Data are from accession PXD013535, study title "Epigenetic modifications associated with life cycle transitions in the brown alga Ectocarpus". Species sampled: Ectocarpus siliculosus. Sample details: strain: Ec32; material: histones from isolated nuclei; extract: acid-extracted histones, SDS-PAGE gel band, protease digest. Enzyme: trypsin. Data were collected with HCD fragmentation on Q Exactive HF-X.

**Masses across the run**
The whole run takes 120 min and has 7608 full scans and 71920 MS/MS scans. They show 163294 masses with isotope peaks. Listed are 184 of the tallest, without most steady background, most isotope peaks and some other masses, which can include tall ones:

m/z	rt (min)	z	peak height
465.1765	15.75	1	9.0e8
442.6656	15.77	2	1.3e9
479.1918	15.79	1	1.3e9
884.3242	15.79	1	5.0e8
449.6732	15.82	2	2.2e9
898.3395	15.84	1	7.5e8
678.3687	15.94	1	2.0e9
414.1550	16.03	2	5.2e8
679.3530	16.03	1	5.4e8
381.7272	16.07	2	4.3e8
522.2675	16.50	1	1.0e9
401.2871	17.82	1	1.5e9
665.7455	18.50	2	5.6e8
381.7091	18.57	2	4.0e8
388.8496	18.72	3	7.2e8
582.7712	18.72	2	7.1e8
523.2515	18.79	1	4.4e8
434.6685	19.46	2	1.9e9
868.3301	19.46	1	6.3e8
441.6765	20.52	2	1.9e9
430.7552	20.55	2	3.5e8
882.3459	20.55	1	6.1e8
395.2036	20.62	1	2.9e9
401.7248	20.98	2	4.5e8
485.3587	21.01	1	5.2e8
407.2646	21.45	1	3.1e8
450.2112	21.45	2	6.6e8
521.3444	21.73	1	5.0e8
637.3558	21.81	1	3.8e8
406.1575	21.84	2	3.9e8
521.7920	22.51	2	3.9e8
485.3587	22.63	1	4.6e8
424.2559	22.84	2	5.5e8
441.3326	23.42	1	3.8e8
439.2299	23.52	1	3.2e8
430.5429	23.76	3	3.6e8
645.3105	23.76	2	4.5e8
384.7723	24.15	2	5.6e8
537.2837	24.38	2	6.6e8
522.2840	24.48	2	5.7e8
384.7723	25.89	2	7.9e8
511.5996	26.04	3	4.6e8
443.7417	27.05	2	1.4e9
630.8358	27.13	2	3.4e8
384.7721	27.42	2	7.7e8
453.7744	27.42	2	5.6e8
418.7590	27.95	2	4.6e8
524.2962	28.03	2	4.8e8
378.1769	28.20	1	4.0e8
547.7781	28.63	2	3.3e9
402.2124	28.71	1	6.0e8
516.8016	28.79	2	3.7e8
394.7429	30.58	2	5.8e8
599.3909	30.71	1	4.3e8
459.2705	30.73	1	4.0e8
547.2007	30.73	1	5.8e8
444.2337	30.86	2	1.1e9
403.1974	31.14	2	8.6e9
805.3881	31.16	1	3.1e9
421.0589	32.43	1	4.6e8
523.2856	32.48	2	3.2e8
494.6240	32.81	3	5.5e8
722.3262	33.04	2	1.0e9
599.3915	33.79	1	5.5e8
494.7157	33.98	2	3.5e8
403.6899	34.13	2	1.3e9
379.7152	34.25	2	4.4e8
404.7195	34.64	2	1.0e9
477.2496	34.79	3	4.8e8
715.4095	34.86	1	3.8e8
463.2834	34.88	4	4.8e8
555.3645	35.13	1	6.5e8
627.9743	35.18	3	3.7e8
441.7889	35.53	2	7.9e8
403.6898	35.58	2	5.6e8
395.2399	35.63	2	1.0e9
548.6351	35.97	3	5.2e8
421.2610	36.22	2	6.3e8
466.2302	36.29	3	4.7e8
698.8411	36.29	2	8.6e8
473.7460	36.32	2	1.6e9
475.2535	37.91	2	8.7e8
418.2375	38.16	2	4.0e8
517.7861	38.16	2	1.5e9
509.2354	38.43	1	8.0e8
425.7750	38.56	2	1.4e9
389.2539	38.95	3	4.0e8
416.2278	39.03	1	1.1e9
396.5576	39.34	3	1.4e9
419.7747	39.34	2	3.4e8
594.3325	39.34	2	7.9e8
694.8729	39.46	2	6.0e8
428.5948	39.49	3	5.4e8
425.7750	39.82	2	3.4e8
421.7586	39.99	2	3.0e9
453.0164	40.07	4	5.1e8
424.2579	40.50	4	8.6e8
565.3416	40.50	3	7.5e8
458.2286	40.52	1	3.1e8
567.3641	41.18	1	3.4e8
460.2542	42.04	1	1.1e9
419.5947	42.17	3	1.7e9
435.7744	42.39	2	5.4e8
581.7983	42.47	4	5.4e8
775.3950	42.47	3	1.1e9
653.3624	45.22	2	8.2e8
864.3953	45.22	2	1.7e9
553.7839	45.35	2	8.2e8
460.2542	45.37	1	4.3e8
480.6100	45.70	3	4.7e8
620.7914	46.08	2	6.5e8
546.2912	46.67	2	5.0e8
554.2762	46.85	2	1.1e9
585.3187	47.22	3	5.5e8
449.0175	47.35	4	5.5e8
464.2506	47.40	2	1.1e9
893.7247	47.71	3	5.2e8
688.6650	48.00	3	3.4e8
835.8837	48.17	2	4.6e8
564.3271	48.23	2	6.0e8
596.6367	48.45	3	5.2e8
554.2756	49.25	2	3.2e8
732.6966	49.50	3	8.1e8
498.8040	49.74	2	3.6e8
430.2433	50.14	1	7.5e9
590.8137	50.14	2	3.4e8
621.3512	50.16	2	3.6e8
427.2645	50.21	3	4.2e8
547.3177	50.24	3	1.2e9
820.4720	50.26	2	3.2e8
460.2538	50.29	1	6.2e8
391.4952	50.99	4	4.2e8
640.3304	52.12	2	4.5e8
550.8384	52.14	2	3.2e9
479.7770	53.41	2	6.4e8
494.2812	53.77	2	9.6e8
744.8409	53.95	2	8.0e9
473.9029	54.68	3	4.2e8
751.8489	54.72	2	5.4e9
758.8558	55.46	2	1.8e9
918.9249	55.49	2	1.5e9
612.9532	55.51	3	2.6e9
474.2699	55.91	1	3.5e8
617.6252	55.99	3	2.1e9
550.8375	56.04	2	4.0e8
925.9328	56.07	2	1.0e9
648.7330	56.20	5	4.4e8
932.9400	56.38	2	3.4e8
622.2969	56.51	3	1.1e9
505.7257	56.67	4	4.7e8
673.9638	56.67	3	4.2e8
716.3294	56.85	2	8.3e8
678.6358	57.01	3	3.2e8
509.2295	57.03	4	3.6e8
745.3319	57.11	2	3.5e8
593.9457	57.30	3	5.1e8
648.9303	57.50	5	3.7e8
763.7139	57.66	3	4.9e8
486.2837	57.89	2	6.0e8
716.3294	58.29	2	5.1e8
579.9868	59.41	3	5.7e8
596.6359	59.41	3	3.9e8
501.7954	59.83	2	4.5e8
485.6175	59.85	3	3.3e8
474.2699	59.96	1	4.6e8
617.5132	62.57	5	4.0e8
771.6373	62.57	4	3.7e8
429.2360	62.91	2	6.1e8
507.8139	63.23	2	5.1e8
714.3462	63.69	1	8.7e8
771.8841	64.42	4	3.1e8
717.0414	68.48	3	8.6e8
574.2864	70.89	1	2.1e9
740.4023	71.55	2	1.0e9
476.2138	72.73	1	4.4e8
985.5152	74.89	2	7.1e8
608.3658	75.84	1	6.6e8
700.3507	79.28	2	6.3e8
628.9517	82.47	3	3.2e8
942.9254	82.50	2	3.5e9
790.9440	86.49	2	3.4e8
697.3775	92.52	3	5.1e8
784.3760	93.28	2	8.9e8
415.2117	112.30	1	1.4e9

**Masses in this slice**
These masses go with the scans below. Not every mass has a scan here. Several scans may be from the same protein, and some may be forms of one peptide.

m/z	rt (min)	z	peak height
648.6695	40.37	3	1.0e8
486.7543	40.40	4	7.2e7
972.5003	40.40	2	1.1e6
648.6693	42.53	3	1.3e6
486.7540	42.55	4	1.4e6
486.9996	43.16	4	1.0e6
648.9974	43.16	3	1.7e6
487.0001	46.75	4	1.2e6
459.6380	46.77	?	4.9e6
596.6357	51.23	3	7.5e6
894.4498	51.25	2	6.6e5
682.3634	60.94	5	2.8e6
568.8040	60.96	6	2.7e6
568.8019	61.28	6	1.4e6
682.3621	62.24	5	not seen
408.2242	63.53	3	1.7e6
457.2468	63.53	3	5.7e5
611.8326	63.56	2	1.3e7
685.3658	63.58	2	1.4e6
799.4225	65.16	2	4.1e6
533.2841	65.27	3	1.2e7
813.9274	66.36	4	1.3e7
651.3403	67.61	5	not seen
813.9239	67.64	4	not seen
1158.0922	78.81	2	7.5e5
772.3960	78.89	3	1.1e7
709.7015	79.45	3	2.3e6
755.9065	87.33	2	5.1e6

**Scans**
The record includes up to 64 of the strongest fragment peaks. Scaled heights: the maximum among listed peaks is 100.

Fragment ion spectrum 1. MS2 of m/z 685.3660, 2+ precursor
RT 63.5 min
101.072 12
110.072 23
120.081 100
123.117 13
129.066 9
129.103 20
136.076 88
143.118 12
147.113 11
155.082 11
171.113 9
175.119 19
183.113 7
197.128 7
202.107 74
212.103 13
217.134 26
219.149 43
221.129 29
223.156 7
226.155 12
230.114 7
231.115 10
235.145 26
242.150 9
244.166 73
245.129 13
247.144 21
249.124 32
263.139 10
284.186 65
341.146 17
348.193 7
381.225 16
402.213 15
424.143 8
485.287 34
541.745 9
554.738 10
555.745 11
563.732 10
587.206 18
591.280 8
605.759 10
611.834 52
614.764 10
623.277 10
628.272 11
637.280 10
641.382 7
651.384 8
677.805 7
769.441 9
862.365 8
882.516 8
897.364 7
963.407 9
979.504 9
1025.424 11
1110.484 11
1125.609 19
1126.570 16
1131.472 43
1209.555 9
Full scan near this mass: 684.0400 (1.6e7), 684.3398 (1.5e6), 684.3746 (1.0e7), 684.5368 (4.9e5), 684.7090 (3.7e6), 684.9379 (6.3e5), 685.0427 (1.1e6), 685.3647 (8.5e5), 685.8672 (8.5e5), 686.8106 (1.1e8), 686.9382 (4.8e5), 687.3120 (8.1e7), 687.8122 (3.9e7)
Proposed sequence: FPGGEIQFLHPK
Confidence in the match: almost certain
Peak assignments: {"Q immonium": 101.072, "H immonium": 110.072, "F immonium": 120.081, "y1-H2O": 129.103, "y1": 147.113, "int PGG": 212.103, "a2": 217.134, "y2-H2O": 226.155, "y2": 244.166, "b2": 245.129, "int PGGE": 341.146, "y3": 381.225, "y11++": 611.834, "y5": 641.382, "y6": 769.441, "y7": 882.516, "y10": 1125.609, "b10": 1126.570}

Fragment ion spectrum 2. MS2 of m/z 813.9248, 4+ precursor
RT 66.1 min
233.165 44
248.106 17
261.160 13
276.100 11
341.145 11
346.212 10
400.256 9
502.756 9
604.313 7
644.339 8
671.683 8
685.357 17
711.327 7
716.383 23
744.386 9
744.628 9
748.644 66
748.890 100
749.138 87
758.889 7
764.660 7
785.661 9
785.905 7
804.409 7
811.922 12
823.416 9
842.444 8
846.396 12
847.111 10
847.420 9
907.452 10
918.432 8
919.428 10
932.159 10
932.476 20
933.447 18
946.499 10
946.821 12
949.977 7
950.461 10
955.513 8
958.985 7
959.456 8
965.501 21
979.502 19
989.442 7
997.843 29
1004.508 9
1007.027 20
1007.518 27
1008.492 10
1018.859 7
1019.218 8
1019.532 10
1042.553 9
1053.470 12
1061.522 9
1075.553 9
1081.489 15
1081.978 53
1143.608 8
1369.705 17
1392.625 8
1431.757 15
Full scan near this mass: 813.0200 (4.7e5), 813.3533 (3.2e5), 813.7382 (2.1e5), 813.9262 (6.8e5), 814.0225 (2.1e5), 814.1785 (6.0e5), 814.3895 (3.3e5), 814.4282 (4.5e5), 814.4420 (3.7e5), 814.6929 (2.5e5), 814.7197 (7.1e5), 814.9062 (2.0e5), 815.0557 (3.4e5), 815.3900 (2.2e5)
Proposed sequence: IFPGGEIQFLHPKDGVFPETSNEGRVPVGK as its M+1 isotope
Confidence in the match: more likely than not
Close rivals: IFPGGEIQ[+0.9840]FLHPKDGVFPETSNEGRVPVGK (less likely)
The 1 Da shift has two readings: isotope or deamidation.
Peak assignments (top candidate): {"a2": 233.165, "b2": 261.160, "int PGGE": 341.145, "y4": 400.256, "int PKDGVF": 644.339, "y19+++": 671.683, "y13++": 685.357, "y28++++": 748.644, "y28++++ isotope": 748.890, "y28++++ 2nd isotope": 749.138, "y14++": 758.889, "b22+++": 804.409, "b8": 842.444, "b23+++": 847.420, "y26+++": 946.499, "y18-NH3++": 949.977, "y27+++": 965.501, "y28+++": 997.843, "y19++": 1007.027, "y10": 1042.553, "y20++": 1075.553, "y11": 1143.608, "y13": 1369.705}

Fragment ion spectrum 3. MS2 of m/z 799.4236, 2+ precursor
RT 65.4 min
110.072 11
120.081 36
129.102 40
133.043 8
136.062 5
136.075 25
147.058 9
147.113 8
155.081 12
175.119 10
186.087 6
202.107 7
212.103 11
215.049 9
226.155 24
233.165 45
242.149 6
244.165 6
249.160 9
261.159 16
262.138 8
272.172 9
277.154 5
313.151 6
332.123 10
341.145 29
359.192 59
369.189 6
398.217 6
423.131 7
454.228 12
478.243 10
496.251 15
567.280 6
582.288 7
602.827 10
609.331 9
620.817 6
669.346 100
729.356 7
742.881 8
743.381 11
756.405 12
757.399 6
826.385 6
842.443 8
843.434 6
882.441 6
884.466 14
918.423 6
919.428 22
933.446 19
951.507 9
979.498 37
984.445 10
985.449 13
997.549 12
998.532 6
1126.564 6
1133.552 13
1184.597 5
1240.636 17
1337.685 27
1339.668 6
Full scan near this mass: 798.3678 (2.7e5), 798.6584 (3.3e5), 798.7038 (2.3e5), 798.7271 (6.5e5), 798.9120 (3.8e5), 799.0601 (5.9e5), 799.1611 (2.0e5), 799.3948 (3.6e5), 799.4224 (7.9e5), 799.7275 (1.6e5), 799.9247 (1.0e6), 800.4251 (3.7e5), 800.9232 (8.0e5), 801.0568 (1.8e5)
Proposed sequence: IFPGGEIQFLHPKD
Confidence in the match: almost certain
Peak assignments: {"H immonium": 110.072, "F immonium": 120.081, "int PG": 155.081, "int PGG": 212.103, "int PK": 226.155, "a2": 233.165, "int IQ": 242.149, "b2": 261.159, "y2": 262.138, "int PGGE": 341.145, "y3": 359.192, "int FLH": 398.217, "int PGGEI": 454.228, "y4-H2O": 478.243, "y4": 496.251, "int PGGEIQ": 582.288, "y5": 609.331, "y11++": 620.817, "y12++": 669.346, "y13++": 742.881, "y13++ isotope": 743.381, "y6": 756.405, "b8": 842.443, "y7": 884.466, "y8": 997.549, "y11": 1240.636, "y12": 1337.685}

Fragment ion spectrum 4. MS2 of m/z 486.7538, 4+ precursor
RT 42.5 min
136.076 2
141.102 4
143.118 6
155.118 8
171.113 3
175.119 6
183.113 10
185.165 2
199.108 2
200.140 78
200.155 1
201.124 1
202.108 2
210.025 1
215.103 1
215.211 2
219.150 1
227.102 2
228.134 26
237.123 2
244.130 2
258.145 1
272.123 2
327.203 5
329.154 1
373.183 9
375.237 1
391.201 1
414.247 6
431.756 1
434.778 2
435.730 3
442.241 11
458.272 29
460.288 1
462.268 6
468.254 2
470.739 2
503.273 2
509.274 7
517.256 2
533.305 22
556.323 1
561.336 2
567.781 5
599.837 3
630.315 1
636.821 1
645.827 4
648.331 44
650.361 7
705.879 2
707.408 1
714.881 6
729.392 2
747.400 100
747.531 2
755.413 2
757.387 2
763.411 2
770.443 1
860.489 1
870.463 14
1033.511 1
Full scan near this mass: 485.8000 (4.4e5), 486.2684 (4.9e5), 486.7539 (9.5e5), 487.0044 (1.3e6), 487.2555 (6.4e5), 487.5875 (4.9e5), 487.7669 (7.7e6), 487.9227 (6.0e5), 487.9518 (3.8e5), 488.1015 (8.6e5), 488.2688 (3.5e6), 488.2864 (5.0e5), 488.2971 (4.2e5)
Proposed sequence: DGVFPETSNEGRVPVGKR
Confidence in the match: highly likely
Peak assignments: {"y1": 175.119, "a3": 244.130, "b3": 272.123, "y8++": 434.778, "y14+++": 509.274, "y10++": 556.323, "y11++": 599.837, "y12++": 650.361, "y13-H2O++": 705.879, "y13++": 714.881, "y14++": 763.411}

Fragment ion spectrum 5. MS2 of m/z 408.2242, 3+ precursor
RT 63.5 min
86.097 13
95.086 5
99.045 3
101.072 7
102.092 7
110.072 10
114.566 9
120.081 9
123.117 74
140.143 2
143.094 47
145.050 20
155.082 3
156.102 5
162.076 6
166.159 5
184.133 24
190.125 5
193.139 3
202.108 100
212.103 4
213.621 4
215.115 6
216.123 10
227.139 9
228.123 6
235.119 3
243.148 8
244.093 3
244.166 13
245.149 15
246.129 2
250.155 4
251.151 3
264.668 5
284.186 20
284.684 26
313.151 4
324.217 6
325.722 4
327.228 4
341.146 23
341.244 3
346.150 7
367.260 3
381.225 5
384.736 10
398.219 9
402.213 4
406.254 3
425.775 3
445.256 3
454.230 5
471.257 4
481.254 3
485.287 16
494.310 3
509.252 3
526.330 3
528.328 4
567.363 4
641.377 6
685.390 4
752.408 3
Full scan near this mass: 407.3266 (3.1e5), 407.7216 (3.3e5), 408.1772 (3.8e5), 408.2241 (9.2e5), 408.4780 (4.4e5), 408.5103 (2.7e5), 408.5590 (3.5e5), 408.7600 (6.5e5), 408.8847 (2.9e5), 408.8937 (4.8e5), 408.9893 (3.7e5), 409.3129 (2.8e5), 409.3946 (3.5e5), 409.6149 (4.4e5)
Relative to scan 1, the neutral mass is about 147.07 Da lighter. The peaks in common include that scan's y2, y3 and y5.
Proposed sequence: PGGEIQFLHPK
Confidence in the match: almost certain
Peak assignments: {"L/I immonium": 86.097, "Q immonium": 101.072, "H immonium": 110.072, "F immonium": 120.081, "b2": 155.082, "b3": 212.103, "y2-NH3": 227.139, "y2": 244.166, "a4": 313.151, "b4": 341.146, "y3": 381.225, "b5": 454.230, "y4": 494.310, "y5": 641.377, "y6-NH3": 752.408}

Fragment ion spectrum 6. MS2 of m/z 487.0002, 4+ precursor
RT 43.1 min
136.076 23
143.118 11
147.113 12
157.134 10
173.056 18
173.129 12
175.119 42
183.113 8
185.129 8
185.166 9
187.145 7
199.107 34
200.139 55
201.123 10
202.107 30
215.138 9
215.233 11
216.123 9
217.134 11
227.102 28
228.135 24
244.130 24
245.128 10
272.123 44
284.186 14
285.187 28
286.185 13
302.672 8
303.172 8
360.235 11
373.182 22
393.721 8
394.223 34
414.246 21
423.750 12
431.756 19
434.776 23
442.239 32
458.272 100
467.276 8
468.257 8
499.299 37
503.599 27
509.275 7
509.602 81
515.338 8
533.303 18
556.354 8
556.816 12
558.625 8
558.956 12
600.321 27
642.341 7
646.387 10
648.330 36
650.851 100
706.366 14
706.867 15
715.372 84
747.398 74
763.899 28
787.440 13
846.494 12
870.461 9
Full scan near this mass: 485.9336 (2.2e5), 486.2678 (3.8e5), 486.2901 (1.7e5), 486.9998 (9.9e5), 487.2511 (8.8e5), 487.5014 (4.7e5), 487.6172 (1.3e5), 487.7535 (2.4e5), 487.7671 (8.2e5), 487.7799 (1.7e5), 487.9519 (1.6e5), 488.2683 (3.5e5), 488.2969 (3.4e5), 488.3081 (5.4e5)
Against scan 4, the neutral mass is about 0.99 Da heavier. Shared peaks include scan 4's b3, y1 and y8++. Shifted by that mass, divided by the ion's charge: scan 4's y10++ to 556.816, y11++ to 600.321, y12++ to 650.851, y13++ to 715.372, y14++ to 763.899.
Proposed sequence: DGVFPETSN[+0.9840]EGRVPVGKR
Confidence in the match: almost certain
Peak assignments: {"b2": 173.056, "y1": 175.119, "int PE-CO": 199.107, "int FP-CO": 217.134, "int PE": 227.102, "a3": 244.130, "int FP": 245.128, "b3": 272.123, "y2-NH3": 286.185, "y3": 360.235, "y8++": 434.776, "int EGRV": 442.239, "y9++": 499.299, "y14+++": 509.602, "y5": 556.354, "y10++": 556.816, "y15+++": 558.625, "y15+++ isotope": 558.956, "y11++": 600.321, "y12-NH3++": 642.341, "y12++": 650.851, "y13-H2O++": 706.366, "y13-H2O++ isotope": 706.867, "y13++": 715.372, "y14++": 763.899}

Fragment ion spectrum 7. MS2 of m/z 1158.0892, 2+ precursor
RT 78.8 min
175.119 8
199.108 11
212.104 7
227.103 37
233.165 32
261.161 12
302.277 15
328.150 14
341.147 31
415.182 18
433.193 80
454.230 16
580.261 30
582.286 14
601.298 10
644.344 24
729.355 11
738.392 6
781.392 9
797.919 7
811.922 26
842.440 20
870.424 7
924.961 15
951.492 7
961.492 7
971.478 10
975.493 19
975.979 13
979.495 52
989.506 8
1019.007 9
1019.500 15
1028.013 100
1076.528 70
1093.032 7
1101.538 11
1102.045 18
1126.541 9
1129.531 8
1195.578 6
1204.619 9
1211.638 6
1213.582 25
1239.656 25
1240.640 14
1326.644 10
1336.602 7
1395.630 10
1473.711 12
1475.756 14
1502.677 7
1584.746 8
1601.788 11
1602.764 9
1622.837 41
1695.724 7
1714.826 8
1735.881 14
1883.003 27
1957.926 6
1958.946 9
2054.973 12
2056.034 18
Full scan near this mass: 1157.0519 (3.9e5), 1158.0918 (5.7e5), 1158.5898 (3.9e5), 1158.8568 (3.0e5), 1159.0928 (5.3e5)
Relative to scan 3, the neutral mass is about 717.33 Da heavier. Shared peaks include scan 3's b2 and b8. Moved by the same mass: that scan's y3 to 1076.528 (y10 here), y4 to 1213.582 (y11 here), y5 to 1326.644 (y12 here), y6 to 1473.711 (y13 here), y7 to 1601.788 (y14 here).
Proposed sequence: IFPGGEIQFLHPKDGVFPETS
Confidence in the match: almost certain
Peak assignments: {"int PE-CO": 199.108, "int PGG": 212.104, "int PE": 227.103, "a2": 233.165, "b2": 261.161, "int PET": 328.150, "int PGGE": 341.147, "y4-H2O": 415.182, "y4": 433.193, "int PGGEI": 454.230, "y5": 580.261, "int PGGEIQ": 582.286, "b6": 601.298, "int PKDGVF": 644.344, "b8": 842.440, "y18++": 979.495, "b9": 989.506, "y19-H2O++": 1019.007, "y19-NH3++": 1019.500, "y19++": 1028.013, "y10": 1076.528, "y20-NH3++": 1093.032, "y20++": 1101.538, "y20++ isotope": 1102.045, "y11-H2O": 1195.578, "y11": 1213.582, "b11": 1239.656, "y12": 1326.644, "y13": 1473.711, "y14-NH3": 1584.746, "y14": 1601.788, "b17": 1883.003}

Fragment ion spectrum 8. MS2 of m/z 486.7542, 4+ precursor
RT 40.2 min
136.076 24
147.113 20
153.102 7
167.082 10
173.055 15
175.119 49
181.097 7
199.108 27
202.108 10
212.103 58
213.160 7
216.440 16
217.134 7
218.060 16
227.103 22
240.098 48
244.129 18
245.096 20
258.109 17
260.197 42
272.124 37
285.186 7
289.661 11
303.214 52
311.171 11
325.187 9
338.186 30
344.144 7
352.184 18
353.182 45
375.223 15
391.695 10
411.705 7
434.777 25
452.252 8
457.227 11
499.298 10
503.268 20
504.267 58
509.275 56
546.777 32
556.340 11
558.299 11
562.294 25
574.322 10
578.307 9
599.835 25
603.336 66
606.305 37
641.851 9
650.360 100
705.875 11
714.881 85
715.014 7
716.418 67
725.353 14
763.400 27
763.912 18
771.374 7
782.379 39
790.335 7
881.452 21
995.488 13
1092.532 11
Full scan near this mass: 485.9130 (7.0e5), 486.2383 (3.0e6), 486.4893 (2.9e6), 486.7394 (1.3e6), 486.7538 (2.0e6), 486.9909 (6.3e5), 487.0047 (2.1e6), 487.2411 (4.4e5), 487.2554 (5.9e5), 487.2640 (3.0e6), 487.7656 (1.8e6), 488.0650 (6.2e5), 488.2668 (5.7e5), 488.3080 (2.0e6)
Same precursor as scan 4, but 2 min earlier. The peaks in common include scan 4's b3, y1, y8++, y11++, y12++, y13++, y14++ and y14+++.
Proposed sequence: DGVFPETSNEGRVPVGKR
Confidence in the match: almost certain
Peak assignments: {"b2": 173.055, "y1": 175.119, "a3": 244.129, "b3": 272.124, "y2": 303.214, "y8++": 434.777, "y9++": 499.298, "y14+++": 509.275, "y15+++": 558.299, "y11++": 599.835, "y12-NH3++": 641.851, "y12++": 650.360, "y13-H2O++": 705.875, "y13++": 714.881, "y14++": 763.400}
Likely also present: FKGC[+57.0215]LPM[+15.9949]PNVGYGSDKR, 4+, precursor 486.24. Ions: y5 562.294, b5 606.305, y6 725.353, y7 782.379, y8 881.452, y9 995.488

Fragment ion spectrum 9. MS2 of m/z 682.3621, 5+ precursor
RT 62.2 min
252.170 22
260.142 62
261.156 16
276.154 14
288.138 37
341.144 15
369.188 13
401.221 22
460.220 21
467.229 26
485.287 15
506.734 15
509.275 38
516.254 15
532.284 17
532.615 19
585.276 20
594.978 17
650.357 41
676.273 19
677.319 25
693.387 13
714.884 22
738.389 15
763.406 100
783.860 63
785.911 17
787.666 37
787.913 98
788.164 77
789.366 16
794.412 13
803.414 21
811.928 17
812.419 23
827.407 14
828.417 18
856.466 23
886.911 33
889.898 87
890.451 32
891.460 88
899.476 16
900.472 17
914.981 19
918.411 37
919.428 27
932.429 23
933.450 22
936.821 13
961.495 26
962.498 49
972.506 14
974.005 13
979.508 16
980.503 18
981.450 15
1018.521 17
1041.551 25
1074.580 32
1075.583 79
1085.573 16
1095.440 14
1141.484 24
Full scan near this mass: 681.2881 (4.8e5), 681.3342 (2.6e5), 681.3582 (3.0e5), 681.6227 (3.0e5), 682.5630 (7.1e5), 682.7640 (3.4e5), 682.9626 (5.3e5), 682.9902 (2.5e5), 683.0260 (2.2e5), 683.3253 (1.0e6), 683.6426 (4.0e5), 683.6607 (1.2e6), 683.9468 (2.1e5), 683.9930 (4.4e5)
Compared with scan 8, this peptide measures about 1463.79 Da heavier. The peaks in common include scan 8's y12++, y13++, y14++ and y14+++.
Proposed sequence: IFPGGEIQFLHPKDGVFPETSNEGRVPVGKR
Confidence in the match: about even
Peak assignments: {"b2": 261.156, "y14+++": 509.275, "y12++": 650.357, "y13++": 714.884, "y14++": 763.406, "y15-NH3++": 828.417, "y17++": 914.981, "y18++": 972.506, "y26+++": 979.508, "b10-NH3": 1085.573}

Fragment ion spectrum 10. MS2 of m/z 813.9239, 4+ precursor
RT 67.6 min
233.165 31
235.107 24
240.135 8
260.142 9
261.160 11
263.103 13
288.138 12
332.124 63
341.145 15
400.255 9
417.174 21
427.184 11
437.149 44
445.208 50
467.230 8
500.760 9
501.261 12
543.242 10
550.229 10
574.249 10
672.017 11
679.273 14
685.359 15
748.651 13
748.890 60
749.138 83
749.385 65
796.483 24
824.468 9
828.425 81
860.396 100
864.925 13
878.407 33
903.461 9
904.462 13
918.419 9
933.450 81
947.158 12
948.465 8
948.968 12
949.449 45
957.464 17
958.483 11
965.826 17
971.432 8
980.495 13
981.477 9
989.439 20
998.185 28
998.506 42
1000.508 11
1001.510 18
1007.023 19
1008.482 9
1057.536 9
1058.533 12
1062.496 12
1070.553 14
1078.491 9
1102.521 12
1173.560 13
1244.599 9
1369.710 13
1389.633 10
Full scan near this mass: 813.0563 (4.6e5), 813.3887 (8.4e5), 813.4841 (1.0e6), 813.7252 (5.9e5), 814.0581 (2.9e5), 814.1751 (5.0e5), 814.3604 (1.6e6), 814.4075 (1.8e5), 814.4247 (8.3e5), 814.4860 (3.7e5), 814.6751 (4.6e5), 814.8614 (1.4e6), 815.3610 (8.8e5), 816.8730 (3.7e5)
Proposed sequence: IFPGGEIQ[+0.9840]FLHPKDGVFPETSNEGRVPVGK
Confidence in the match: about even
Close rivals: IFPGGEIQFLHPKDGVFPETSNEGRVPVGK as its M+1 isotope (less likely)
The 1 Da shift has two readings: isotope or deamidation.
Peak assignments (top candidate): {"a2": 233.165, "b2": 261.160, "int PGGE": 341.145, "y4": 400.255, "y13++": 685.359, "y28++++": 748.890, "y28++++ isotope": 749.138, "y28++++ 2nd isotope": 749.385, "y8-NH3": 824.468, "y16-NH3++": 828.425, "y27+++": 965.826, "y28+++": 998.185, "y19-NH3++": 998.506, "y19++": 1007.023, "y13": 1369.710}

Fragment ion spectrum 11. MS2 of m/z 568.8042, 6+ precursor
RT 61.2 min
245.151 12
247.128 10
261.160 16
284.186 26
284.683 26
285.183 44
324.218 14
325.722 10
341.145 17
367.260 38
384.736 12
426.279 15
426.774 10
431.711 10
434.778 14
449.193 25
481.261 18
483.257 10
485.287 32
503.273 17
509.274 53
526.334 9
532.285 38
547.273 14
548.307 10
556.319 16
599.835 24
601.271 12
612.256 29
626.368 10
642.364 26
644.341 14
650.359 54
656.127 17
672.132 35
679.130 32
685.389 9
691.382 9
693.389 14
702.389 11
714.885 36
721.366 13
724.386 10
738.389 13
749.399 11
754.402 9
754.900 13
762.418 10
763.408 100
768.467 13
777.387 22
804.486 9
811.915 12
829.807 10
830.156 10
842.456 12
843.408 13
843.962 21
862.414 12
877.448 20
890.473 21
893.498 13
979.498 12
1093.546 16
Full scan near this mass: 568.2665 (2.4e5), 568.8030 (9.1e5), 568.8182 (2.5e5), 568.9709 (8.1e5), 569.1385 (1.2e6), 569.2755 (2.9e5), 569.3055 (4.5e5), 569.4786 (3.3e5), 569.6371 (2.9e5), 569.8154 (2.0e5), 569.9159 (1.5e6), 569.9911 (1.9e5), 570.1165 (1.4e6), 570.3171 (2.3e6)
Compared with scan 8, the neutral mass is about 1463.79 Da heavier. The peaks in common include scan 8's y8++, y11++, y12++, y13++, y14++ and y14+++.
Proposed sequence: IFPGGEIQFLHPKDGVFPETSNEGRVPVGKR
Confidence in the match: highly likely
Peak assignments: {"b2": 261.160, "int PGGE": 341.145, "y8++": 434.778, "y14+++": 509.274, "y10++": 556.319, "y11++": 599.835, "int PKDGVF": 644.341, "y12++": 650.359, "y13++": 714.885, "b13-NH3++": 724.386, "y14-H2O++": 754.402, "y14-NH3++": 754.900, "y14++": 763.408}

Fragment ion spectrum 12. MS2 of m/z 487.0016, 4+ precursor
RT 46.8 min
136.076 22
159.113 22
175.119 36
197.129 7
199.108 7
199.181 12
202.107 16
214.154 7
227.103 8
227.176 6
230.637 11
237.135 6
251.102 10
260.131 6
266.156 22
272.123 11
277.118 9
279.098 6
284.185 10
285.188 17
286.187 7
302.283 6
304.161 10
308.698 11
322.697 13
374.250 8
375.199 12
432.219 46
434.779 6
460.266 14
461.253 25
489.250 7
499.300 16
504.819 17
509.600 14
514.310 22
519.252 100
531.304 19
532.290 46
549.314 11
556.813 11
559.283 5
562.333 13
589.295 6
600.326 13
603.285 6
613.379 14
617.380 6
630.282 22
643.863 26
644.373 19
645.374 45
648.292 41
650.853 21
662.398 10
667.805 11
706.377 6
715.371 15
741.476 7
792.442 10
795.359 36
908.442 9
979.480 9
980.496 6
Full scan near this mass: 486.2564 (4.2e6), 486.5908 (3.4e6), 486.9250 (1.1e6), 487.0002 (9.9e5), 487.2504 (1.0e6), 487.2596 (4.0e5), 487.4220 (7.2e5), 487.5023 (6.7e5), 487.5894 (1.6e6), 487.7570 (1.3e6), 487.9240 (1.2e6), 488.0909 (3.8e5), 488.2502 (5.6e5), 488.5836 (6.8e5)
The same precursor as scan 6, but 4 min later. The peaks in common include scan 6's y1, y8++, y9++, y10++, y11++, y12++, y13++ and y14+++.
Proposed sequence: DGVFPETSN[+0.9840]EGRVPVGKR
Confidence in the match: almost certain
Peak assignments: {"y1": 175.119, "b3": 272.123, "y2-NH3": 286.187, "y8++": 434.779, "y9++": 499.300, "y14+++": 509.600, "y10++": 556.813, "y11++": 600.326, "y12++": 650.853, "y13-H2O++": 706.377, "y13++": 715.371}

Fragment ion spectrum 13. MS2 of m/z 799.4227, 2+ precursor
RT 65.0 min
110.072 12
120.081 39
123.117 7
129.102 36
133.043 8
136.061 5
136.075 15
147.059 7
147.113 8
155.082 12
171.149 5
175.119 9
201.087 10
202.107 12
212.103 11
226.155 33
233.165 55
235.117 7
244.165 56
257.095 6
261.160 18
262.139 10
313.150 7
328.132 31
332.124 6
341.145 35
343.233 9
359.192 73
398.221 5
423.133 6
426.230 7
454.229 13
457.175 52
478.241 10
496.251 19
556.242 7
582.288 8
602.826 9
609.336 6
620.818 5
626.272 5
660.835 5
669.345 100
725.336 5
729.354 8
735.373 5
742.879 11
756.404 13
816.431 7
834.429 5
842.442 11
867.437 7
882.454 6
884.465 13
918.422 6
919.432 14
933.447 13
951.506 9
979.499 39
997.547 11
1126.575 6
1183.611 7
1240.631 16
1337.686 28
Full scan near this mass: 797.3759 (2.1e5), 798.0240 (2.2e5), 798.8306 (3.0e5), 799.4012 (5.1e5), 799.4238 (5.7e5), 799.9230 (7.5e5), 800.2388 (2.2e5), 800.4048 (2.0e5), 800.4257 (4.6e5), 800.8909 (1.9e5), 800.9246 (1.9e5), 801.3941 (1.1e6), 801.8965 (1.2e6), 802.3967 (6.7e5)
The same precursor as scan 3 and at about the same time. Shared peaks include that scan's y6, y7, y8, y11, y11++, y12, y12++ and y13++.
Proposed sequence: IFPGGEIQFLHPKD
Confidence in the match: almost certain
Peak assignments: {"H immonium": 110.072, "F immonium": 120.081, "int PG": 155.082, "int PGG": 212.103, "int PK": 226.155, "a2": 233.165, "int HP": 235.117, "b2": 261.160, "y2": 262.139, "int PGGE": 341.145, "y3": 359.192, "int FLH": 398.221, "int PGGEI": 454.229, "y4-H2O": 478.241, "y4": 496.251, "int PGGEIQ": 582.288, "y5": 609.336, "y11++": 620.818, "y12-NH3++": 660.835, "y12++": 669.345, "y13++": 742.879, "y6": 756.404, "b8": 842.442, "y7-NH3": 867.437, "y7": 884.465, "y8": 997.547, "y10": 1183.611, "y11": 1240.631, "y12": 1337.686}

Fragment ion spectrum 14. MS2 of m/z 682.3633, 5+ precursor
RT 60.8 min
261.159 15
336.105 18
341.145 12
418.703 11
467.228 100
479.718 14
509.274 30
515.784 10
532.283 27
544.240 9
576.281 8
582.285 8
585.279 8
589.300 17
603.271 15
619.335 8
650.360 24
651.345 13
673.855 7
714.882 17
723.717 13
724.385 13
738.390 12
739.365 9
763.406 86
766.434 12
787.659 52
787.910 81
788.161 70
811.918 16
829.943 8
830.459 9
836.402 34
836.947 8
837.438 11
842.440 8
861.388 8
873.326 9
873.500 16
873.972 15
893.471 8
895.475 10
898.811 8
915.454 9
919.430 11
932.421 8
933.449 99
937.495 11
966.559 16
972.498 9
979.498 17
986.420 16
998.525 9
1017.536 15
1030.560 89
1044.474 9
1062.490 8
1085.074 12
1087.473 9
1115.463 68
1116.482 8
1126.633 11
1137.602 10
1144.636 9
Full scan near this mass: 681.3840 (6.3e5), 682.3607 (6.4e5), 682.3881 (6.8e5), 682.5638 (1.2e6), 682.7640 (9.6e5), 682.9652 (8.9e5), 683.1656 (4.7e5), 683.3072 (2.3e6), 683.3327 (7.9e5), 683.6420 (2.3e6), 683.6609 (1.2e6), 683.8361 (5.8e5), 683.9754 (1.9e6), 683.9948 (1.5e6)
The same neutral mass as scan 11, in a different charge state and at about the same time. The peaks in common include that scan's b2, y12++, y13++, y14++ and y14+++.
Proposed sequence: IFPGGEIQFLHPKDGVFPETSNEGRVPVGKR
Confidence in the match: highly likely
Peak assignments: {"b2": 261.159, "int PGGE": 341.145, "y14+++": 509.274, "int PGGEIQ": 582.285, "y12++": 650.360, "y13++": 714.882, "y20+++": 723.717, "b13-NH3++": 724.385, "y14++": 763.406, "y15++": 836.947, "b8": 842.440, "y24+++": 898.811, "y18++": 972.498, "y27+++": 998.525, "y28+++": 1017.536, "y20++": 1085.074}

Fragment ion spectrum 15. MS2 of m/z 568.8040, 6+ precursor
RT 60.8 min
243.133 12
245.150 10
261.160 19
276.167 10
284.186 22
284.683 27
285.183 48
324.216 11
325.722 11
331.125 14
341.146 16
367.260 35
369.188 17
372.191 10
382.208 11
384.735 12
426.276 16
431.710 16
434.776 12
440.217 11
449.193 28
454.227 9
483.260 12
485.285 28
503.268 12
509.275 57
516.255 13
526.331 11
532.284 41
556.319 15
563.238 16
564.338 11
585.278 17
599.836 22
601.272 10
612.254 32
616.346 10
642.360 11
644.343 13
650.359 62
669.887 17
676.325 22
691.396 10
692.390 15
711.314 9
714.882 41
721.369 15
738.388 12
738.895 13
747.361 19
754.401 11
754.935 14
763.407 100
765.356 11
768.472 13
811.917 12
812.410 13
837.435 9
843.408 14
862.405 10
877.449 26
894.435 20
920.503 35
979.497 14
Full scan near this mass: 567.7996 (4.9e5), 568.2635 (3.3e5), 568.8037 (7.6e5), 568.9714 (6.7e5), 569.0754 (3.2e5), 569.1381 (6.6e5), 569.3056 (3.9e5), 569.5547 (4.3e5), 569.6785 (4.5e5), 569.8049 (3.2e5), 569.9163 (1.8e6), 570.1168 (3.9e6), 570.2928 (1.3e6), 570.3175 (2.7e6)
Same neutral mass as scan 14, in a different charge state and at about the same time. Shared peaks include that scan's b2, y12++, y13++, y14++ and y14+++.
Proposed sequence: IFPGGEIQFLHPKDGVFPETSNEGRVPVGKR
Confidence in the match: about even
Peak assignments: {"b2": 261.160, "int SNE": 331.125, "int PGGE": 341.146, "y8++": 434.776, "int PGGEI": 454.227, "y14+++": 509.275, "y10++": 556.319, "y11++": 599.836, "int PKDGVF": 644.343, "y12++": 650.359, "y13++": 714.882, "y14-H2O++": 754.401, "y14++": 763.407}

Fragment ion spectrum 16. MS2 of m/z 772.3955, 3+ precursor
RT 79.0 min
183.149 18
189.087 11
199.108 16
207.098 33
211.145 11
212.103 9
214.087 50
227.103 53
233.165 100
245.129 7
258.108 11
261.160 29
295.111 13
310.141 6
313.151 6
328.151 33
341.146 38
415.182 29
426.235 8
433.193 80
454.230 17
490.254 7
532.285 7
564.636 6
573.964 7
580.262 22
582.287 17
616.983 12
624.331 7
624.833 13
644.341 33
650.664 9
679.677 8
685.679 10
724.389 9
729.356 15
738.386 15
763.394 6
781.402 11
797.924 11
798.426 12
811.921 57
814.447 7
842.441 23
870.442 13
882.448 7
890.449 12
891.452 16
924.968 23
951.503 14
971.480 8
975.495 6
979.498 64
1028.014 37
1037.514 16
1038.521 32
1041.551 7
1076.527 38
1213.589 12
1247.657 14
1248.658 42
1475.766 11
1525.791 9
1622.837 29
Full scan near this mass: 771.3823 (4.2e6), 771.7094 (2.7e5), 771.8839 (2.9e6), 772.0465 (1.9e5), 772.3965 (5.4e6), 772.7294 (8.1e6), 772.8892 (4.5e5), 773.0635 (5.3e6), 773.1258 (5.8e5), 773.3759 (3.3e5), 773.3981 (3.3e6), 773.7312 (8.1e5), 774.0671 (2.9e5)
Same neutral mass as scan 7, at another charge and at about the same time. Shared peaks include that scan's b2, b8, y4, y5, y10, y11 and y19++.
Proposed sequence: IFPGGEIQFLHPKDGVFPETS
Confidence in the match: highly likely
Peak assignments: {"y2-H2O": 189.087, "y2": 207.098, "int PGG": 212.103, "a2": 233.165, "b2": 261.160, "int PET-H2O": 310.141, "int PET": 328.151, "int PGGE": 341.146, "y4-H2O": 415.182, "y4": 433.193, "int PGGEI": 454.230, "y5": 580.262, "int PGGEIQ": 582.287, "int PKDGVF": 644.341, "y19+++": 685.679, "b13-NH3++": 724.389, "a8": 814.447, "b8": 842.441, "y19++": 1028.014, "y10": 1076.527, "y11": 1213.589}

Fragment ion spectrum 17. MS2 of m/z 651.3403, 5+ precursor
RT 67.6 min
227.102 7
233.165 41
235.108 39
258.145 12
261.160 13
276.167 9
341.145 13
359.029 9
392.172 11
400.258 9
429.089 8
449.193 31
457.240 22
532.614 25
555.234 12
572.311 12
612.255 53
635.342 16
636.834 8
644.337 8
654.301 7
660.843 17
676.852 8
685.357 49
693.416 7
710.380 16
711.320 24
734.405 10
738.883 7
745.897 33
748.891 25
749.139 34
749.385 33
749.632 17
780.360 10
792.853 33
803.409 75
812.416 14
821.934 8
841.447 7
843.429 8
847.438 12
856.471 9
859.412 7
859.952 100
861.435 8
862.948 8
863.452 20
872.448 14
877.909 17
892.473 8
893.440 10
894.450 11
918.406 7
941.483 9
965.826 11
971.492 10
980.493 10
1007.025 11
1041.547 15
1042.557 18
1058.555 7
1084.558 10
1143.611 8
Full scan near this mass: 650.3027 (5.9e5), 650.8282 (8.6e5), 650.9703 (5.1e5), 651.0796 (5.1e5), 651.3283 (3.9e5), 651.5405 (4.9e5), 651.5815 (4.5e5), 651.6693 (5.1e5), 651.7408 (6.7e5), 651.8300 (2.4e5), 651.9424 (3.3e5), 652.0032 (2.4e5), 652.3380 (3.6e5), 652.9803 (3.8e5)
Proposed sequence: IFPGGEIQ[+0.9840]FLHPKDGVFPETSNEGRVPVGK
Confidence in the match: more likely than not
Peak assignments: {"a2": 233.165, "b2": 261.160, "int PGGE": 341.145, "y4": 400.258, "y13+++": 457.240, "y11++": 572.311, "y12++": 636.834, "int PKDGVF": 644.337, "y13++": 685.357, "b8": 843.429, "b16-H2O++": 859.952, "y17++": 894.450, "y27+++": 965.826, "y19++": 1007.025, "y10": 1042.557, "y11": 1143.611}

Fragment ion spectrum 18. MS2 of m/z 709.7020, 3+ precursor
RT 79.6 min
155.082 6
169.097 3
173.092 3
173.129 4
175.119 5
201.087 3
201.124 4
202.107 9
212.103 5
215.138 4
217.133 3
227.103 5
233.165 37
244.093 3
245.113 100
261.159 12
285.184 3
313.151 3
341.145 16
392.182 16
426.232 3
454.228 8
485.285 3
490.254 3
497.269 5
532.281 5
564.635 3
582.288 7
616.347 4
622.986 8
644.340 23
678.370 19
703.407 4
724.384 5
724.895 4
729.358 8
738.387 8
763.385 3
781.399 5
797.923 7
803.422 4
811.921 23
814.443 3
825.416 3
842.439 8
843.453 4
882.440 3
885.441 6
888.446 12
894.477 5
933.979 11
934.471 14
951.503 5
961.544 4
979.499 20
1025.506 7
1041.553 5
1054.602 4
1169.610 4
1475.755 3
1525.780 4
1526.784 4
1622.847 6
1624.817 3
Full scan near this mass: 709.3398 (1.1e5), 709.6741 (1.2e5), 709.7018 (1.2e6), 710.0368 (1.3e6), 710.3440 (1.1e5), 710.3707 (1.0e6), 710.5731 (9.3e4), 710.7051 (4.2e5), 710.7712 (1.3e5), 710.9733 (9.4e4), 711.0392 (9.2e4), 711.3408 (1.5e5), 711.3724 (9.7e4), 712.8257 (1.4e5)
Compared with scan 7, this peptide measures about 188.08 Da lighter. Shared peaks include scan 7's b2 and b8. Moved by the same mass, divided by the ion's charge: scan 7's y4 to 245.113 (y2 here), y5 to 392.182 (y3 here), y10 to 888.446 (y8 here), y11 to 1025.506 (y9 here), y18++ to 885.441 (y16++ here).
Proposed sequence: IFPGGEIQFLHPKDGVFPE
Confidence in the match: highly likely
Peak assignments: {"int PG": 155.082, "int PGG": 212.103, "y2-H2O": 227.103, "a2": 233.165, "int GGE": 244.093, "y2": 245.113, "b2": 261.159, "int PGGE": 341.145, "y3": 392.182, "int PGGEI": 454.228, "int PKDGV": 497.269, "int PGGEIQ": 582.288, "y17+++": 622.986, "int PKDGVF": 644.340, "b13-NH3++": 724.384, "a8": 814.443, "b8-NH3": 825.416, "b8": 842.439, "y16++": 885.441, "y8": 888.446, "y17++": 933.979, "y9": 1025.506, "y13": 1526.784}

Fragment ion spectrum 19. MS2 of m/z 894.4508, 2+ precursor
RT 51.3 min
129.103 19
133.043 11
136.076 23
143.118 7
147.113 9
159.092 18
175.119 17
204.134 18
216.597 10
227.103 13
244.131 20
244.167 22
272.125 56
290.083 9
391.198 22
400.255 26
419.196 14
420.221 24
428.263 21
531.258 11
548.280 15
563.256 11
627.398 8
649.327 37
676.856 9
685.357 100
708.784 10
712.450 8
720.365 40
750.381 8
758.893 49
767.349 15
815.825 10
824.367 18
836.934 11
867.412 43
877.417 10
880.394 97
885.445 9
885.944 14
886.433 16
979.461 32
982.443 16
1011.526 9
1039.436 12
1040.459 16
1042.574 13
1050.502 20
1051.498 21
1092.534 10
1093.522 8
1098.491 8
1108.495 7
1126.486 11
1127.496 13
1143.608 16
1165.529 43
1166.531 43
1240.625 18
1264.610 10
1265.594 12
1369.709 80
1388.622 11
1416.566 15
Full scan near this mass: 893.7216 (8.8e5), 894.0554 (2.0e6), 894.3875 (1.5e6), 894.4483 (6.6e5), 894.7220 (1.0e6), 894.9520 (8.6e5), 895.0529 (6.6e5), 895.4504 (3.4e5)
Compared with scan 8, the neutral mass is about 156.10 Da lighter. Shared peaks include scan 8's b3. Shifted by that mass, divided by the ion's charge: scan 8's y2 to 147.113 (y1 here), y14++ to 685.357 (y13++ here).
Proposed sequence: DGVFPETSNEGRVPVGK
Confidence in the match: almost certain
Peak assignments: {"y1-H2O": 129.103, "y1": 147.113, "y2": 204.134, "a3": 244.131, "b3": 272.125, "a4": 391.198, "y4": 400.255, "b4": 419.196, "y13-NH3++": 676.856, "y13++": 685.357, "y7": 712.450, "y14-NH3++": 750.381, "y14++": 758.893, "y16++": 836.934, "precursor-H2O++": 885.445, "precursor-NH3++": 885.944, "y10": 1042.574, "y11": 1143.608, "y13": 1369.709, "b13": 1388.622}
Likely also present: AGYRDGFGASGSC[+57.0215]EVDAVC[+57.0215]ATQSGTR, 3+, precursor 893.72. Ions: y1 175.119, y4 420.221, y5 548.280, b5 563.256, y6 649.327, y7 720.365, b7 767.349, b8 824.367, y8 880.394, y9 979.461, b10 982.443, y10 1050.502, b12 1126.486, y11 1165.529

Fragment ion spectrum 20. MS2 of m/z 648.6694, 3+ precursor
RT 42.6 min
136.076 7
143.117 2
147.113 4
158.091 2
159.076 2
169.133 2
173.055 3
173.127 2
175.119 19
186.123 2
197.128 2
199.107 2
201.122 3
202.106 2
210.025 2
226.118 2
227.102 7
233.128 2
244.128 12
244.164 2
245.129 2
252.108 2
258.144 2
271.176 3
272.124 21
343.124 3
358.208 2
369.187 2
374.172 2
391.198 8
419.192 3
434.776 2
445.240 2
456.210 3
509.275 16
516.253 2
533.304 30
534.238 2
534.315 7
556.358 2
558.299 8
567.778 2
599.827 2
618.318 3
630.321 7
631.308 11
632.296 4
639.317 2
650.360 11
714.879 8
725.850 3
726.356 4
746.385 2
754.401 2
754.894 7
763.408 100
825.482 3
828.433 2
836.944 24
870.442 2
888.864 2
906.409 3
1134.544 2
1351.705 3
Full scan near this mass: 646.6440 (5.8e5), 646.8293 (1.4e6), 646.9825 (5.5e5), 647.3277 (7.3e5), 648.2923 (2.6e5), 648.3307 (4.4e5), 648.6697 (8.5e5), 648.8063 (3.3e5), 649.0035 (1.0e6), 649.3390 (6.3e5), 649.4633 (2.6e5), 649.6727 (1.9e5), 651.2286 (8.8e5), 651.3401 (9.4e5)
Same neutral mass as scan 4, in a different charge state and at about the same time. The peaks in common include that scan's b3, y1, y8++, y11++, y12++, y13++ and y14++.
Proposed sequence: DGVFPETSNEGRVPVGKR
Confidence in the match: almost certain
Peak assignments: {"y1-NH3": 158.091, "int VP-CO": 169.133, "b2": 173.055, "y1": 175.119, "int GK": 186.123, "int VP": 197.128, "int PE-CO": 199.107, "int PE": 227.102, "a3": 244.128, "int FP": 245.129, "b3": 272.124, "int FPE": 374.172, "a4": 391.198, "b4": 419.192, "y8++": 434.776, "b5": 516.253, "y5": 556.358, "y15+++": 558.299, "y11++": 599.827, "y12++": 650.360, "y13++": 714.879, "y14-H2O++": 754.401, "y14-NH3++": 754.894, "y14++": 763.408, "y15-NH3++": 828.433, "y15++": 836.944}

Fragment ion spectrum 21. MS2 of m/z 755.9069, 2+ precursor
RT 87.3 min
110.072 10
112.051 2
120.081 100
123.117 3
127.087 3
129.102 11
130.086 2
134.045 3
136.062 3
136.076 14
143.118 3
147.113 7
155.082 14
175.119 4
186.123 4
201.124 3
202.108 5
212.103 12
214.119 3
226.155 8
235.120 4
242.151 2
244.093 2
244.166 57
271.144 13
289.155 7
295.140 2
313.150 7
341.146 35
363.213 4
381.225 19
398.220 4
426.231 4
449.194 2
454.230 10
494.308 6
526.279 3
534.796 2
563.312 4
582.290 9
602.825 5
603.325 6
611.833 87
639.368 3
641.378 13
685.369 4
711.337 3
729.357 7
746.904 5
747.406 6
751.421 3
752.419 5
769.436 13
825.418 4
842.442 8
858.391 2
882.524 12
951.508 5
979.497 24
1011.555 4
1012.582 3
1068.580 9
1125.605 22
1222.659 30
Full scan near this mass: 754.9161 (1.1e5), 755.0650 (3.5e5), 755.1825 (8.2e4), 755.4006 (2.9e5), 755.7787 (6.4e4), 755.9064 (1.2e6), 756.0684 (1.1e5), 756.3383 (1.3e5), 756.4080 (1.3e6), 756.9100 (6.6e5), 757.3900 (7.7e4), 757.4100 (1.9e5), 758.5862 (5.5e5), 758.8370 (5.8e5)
Against scan 1, this peptide measures about 141.08 Da heavier. Recurring here: that scan's y1, y2, y3, y5, y6, y7, y10 and y11++.
Proposed sequence: [+27.9949]-IFPGGEIQFLHPK
Confidence in the match: highly likely
Peak assignments: {"H immonium": 110.072, "F immonium": 120.081, "int PG-CO": 127.087, "y1-H2O": 129.102, "y1-NH3": 130.086, "y1": 147.113, "int PG": 155.082, "int PGG": 212.103, "y2-H2O": 226.155, "int HP": 235.120, "int IQ": 242.151, "int GGE": 244.093, "y2": 244.166, "b2-H2O": 271.144, "b2": 289.155, "int PGGE": 341.146, "y3-H2O": 363.213, "y3": 381.225, "int FLH": 398.220, "int PGGEI": 454.230, "y4": 494.308, "y9-NH3++": 526.279, "y9++": 534.796, "y10++": 563.312, "int PGGEIQ": 582.290, "y11-H2O++": 602.825, "y11-NH3++": 603.325, "y11++": 611.833, "y5": 641.378, "y12++": 685.369, "precursor-H2O++": 746.904, "precursor-H2O++ isotope": 747.406, "y6": 769.436, "y7": 882.524, "y8": 1011.555, "y9": 1068.580, "y10": 1125.605, "y11": 1222.659}

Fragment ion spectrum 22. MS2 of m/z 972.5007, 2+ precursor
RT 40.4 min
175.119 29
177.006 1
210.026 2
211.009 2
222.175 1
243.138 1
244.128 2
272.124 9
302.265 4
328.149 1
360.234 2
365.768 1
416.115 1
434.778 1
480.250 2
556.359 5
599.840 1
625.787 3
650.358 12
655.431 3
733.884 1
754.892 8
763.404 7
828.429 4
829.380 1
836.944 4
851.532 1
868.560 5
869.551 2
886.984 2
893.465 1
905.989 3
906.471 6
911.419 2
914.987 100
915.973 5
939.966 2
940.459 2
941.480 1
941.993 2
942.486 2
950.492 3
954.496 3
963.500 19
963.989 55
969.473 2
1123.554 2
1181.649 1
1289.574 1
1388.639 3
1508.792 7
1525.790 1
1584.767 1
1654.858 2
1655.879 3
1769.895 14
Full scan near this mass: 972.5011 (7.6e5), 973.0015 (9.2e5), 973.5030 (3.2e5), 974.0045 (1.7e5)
Same neutral mass as scan 20, at another charge, but 2 min earlier. The peaks in common include scan 20's b3, y1, y5, y11++, y12++, y14++ and y15++.
Proposed sequence: DGVFPETSNEGRVPVGKR
Confidence in the match: almost certain
Peak assignments: {"y1": 175.119, "a3": 244.128, "b3": 272.124, "int PET": 328.149, "y3": 360.234, "y5": 556.359, "y11++": 599.840, "y12++": 650.358, "y6": 655.431, "y14-NH3++": 754.892, "y14++": 763.404, "y15-NH3++": 828.429, "y15++": 836.944, "y8-NH3": 851.532, "y8": 868.560, "y17-H2O++": 905.989, "y17-NH3++": 906.471, "y17++": 914.987, "precursor-H2O++": 963.500, "precursor-NH3++": 963.989, "y11-NH3": 1181.649, "b12": 1289.574, "b13": 1388.639, "y14-NH3": 1508.792, "y14": 1525.790, "b15": 1584.767, "y15-H2O": 1654.858, "y15-NH3": 1655.879, "b17": 1769.895}

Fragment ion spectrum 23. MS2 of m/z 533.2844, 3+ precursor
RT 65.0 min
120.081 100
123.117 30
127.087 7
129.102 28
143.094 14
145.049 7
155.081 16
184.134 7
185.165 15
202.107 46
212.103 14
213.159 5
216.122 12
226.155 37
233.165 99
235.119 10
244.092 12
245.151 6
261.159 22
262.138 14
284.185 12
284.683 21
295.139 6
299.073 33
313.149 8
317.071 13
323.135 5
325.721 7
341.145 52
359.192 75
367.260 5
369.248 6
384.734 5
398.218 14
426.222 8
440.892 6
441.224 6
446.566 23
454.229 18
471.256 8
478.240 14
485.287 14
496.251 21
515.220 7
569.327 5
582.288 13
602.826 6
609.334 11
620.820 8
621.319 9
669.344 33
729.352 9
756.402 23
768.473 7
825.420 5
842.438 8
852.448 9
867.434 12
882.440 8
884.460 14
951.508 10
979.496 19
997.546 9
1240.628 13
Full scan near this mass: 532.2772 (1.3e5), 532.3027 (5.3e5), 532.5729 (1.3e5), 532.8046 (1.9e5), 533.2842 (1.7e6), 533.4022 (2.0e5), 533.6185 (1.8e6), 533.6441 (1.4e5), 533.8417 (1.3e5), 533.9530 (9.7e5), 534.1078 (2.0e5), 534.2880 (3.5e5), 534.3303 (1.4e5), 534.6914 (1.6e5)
Same neutral mass as scan 13, at another charge and at about the same time. The peaks in common include scan 13's y4, y5, y6, y7, y8, y11, y11++ and y12++.
Proposed sequence: IFPGGEIQFLHPKD
Confidence in the match: almost certain
Peak assignments: {"F immonium": 120.081, "int PG-CO": 127.087, "int PG": 155.081, "int PGG": 212.103, "int PK": 226.155, "a2": 233.165, "int HP": 235.119, "int GGE": 244.092, "b2": 261.159, "y2": 262.138, "int PGGE": 341.145, "y3": 359.192, "int FLH": 398.218, "y12+++": 446.566, "int PGGEI": 454.229, "y4-H2O": 478.240, "y4": 496.251, "int PGGEIQ": 582.288, "y5": 609.334, "y11++": 620.820, "y11++ isotope": 621.319, "y12++": 669.344, "y6": 756.402, "b8": 842.438, "y7-NH3": 867.434, "y7": 884.460, "y8": 997.546, "y11": 1240.628}

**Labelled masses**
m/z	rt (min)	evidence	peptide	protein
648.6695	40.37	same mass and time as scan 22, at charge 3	DGVFPETSNEGRVPVGKR	psaD
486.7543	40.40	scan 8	DGVFPETSNEGRVPVGKR	psaD
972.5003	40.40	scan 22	DGVFPETSNEGRVPVGKR	psaD
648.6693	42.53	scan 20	DGVFPETSNEGRVPVGKR	psaD
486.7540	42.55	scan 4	DGVFPETSNEGRVPVGKR	psaD
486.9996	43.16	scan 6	DGVFPETSN[+0.9840]EGRVPVGKR	psaD
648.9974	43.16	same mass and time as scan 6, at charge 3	DGVFPETSN[+0.9840]EGRVPVGKR	psaD
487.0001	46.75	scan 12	DGVFPETSN[+0.9840]EGRVPVGKR	psaD
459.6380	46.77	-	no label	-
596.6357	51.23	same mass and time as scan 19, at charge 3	DGVFPETSNEGRVPVGK	psaD
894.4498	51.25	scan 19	DGVFPETSNEGRVPVGK	psaD
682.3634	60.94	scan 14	IFPGGEIQFLHPKDGVFPETSNEGRVPVGKR	psaD
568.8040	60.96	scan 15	IFPGGEIQFLHPKDGVFPETSNEGRVPVGKR (uncertain)	psaD, if the peptide is right
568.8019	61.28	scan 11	IFPGGEIQFLHPKDGVFPETSNEGRVPVGKR	psaD
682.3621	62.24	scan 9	IFPGGEIQFLHPKDGVFPETSNEGRVPVGKR (uncertain)	psaD, if the peptide is right
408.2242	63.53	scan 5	PGGEIQFLHPK	psaD
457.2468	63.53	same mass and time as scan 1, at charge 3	FPGGEIQFLHPK	psaD
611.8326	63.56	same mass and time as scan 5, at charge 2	PGGEIQFLHPK	psaD
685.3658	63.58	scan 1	FPGGEIQFLHPK	psaD
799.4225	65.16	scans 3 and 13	IFPGGEIQFLHPKD	psaD
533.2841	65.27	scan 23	IFPGGEIQFLHPKD	psaD
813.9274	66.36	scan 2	IFPGGEIQFLHPKDGVFPETSNEGRVPVGK as its M+1 isotope (uncertain)	psaD
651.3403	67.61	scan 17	IFPGGEIQ[+0.9840]FLHPKDGVFPETSNEGRVPVGK (uncertain)	psaD, if the peptide is right
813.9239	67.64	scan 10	IFPGGEIQ[+0.9840]FLHPKDGVFPETSNEGRVPVGK (only a guess)	psaD, if the peptide is right
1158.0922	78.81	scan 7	IFPGGEIQFLHPKDGVFPETS	psaD
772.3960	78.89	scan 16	IFPGGEIQFLHPKDGVFPETS	psaD
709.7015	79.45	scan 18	IFPGGEIQFLHPKDGVFPE	psaD
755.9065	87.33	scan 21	[+27.9949]-IFPGGEIQFLHPK	psaD

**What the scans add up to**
- Scans 1, 2, 3, 4, 5, 6, 7, 8, 11, 12, 13, 14, 16, 18, 19, 20, 21, 22 and 23: 10 peptides of Photosystem I reaction center subunit II (psaD, D1J785). These scans cover residues 86-116 of its 132 residues. Scans 9, 10, 15 and 17 may belong here too.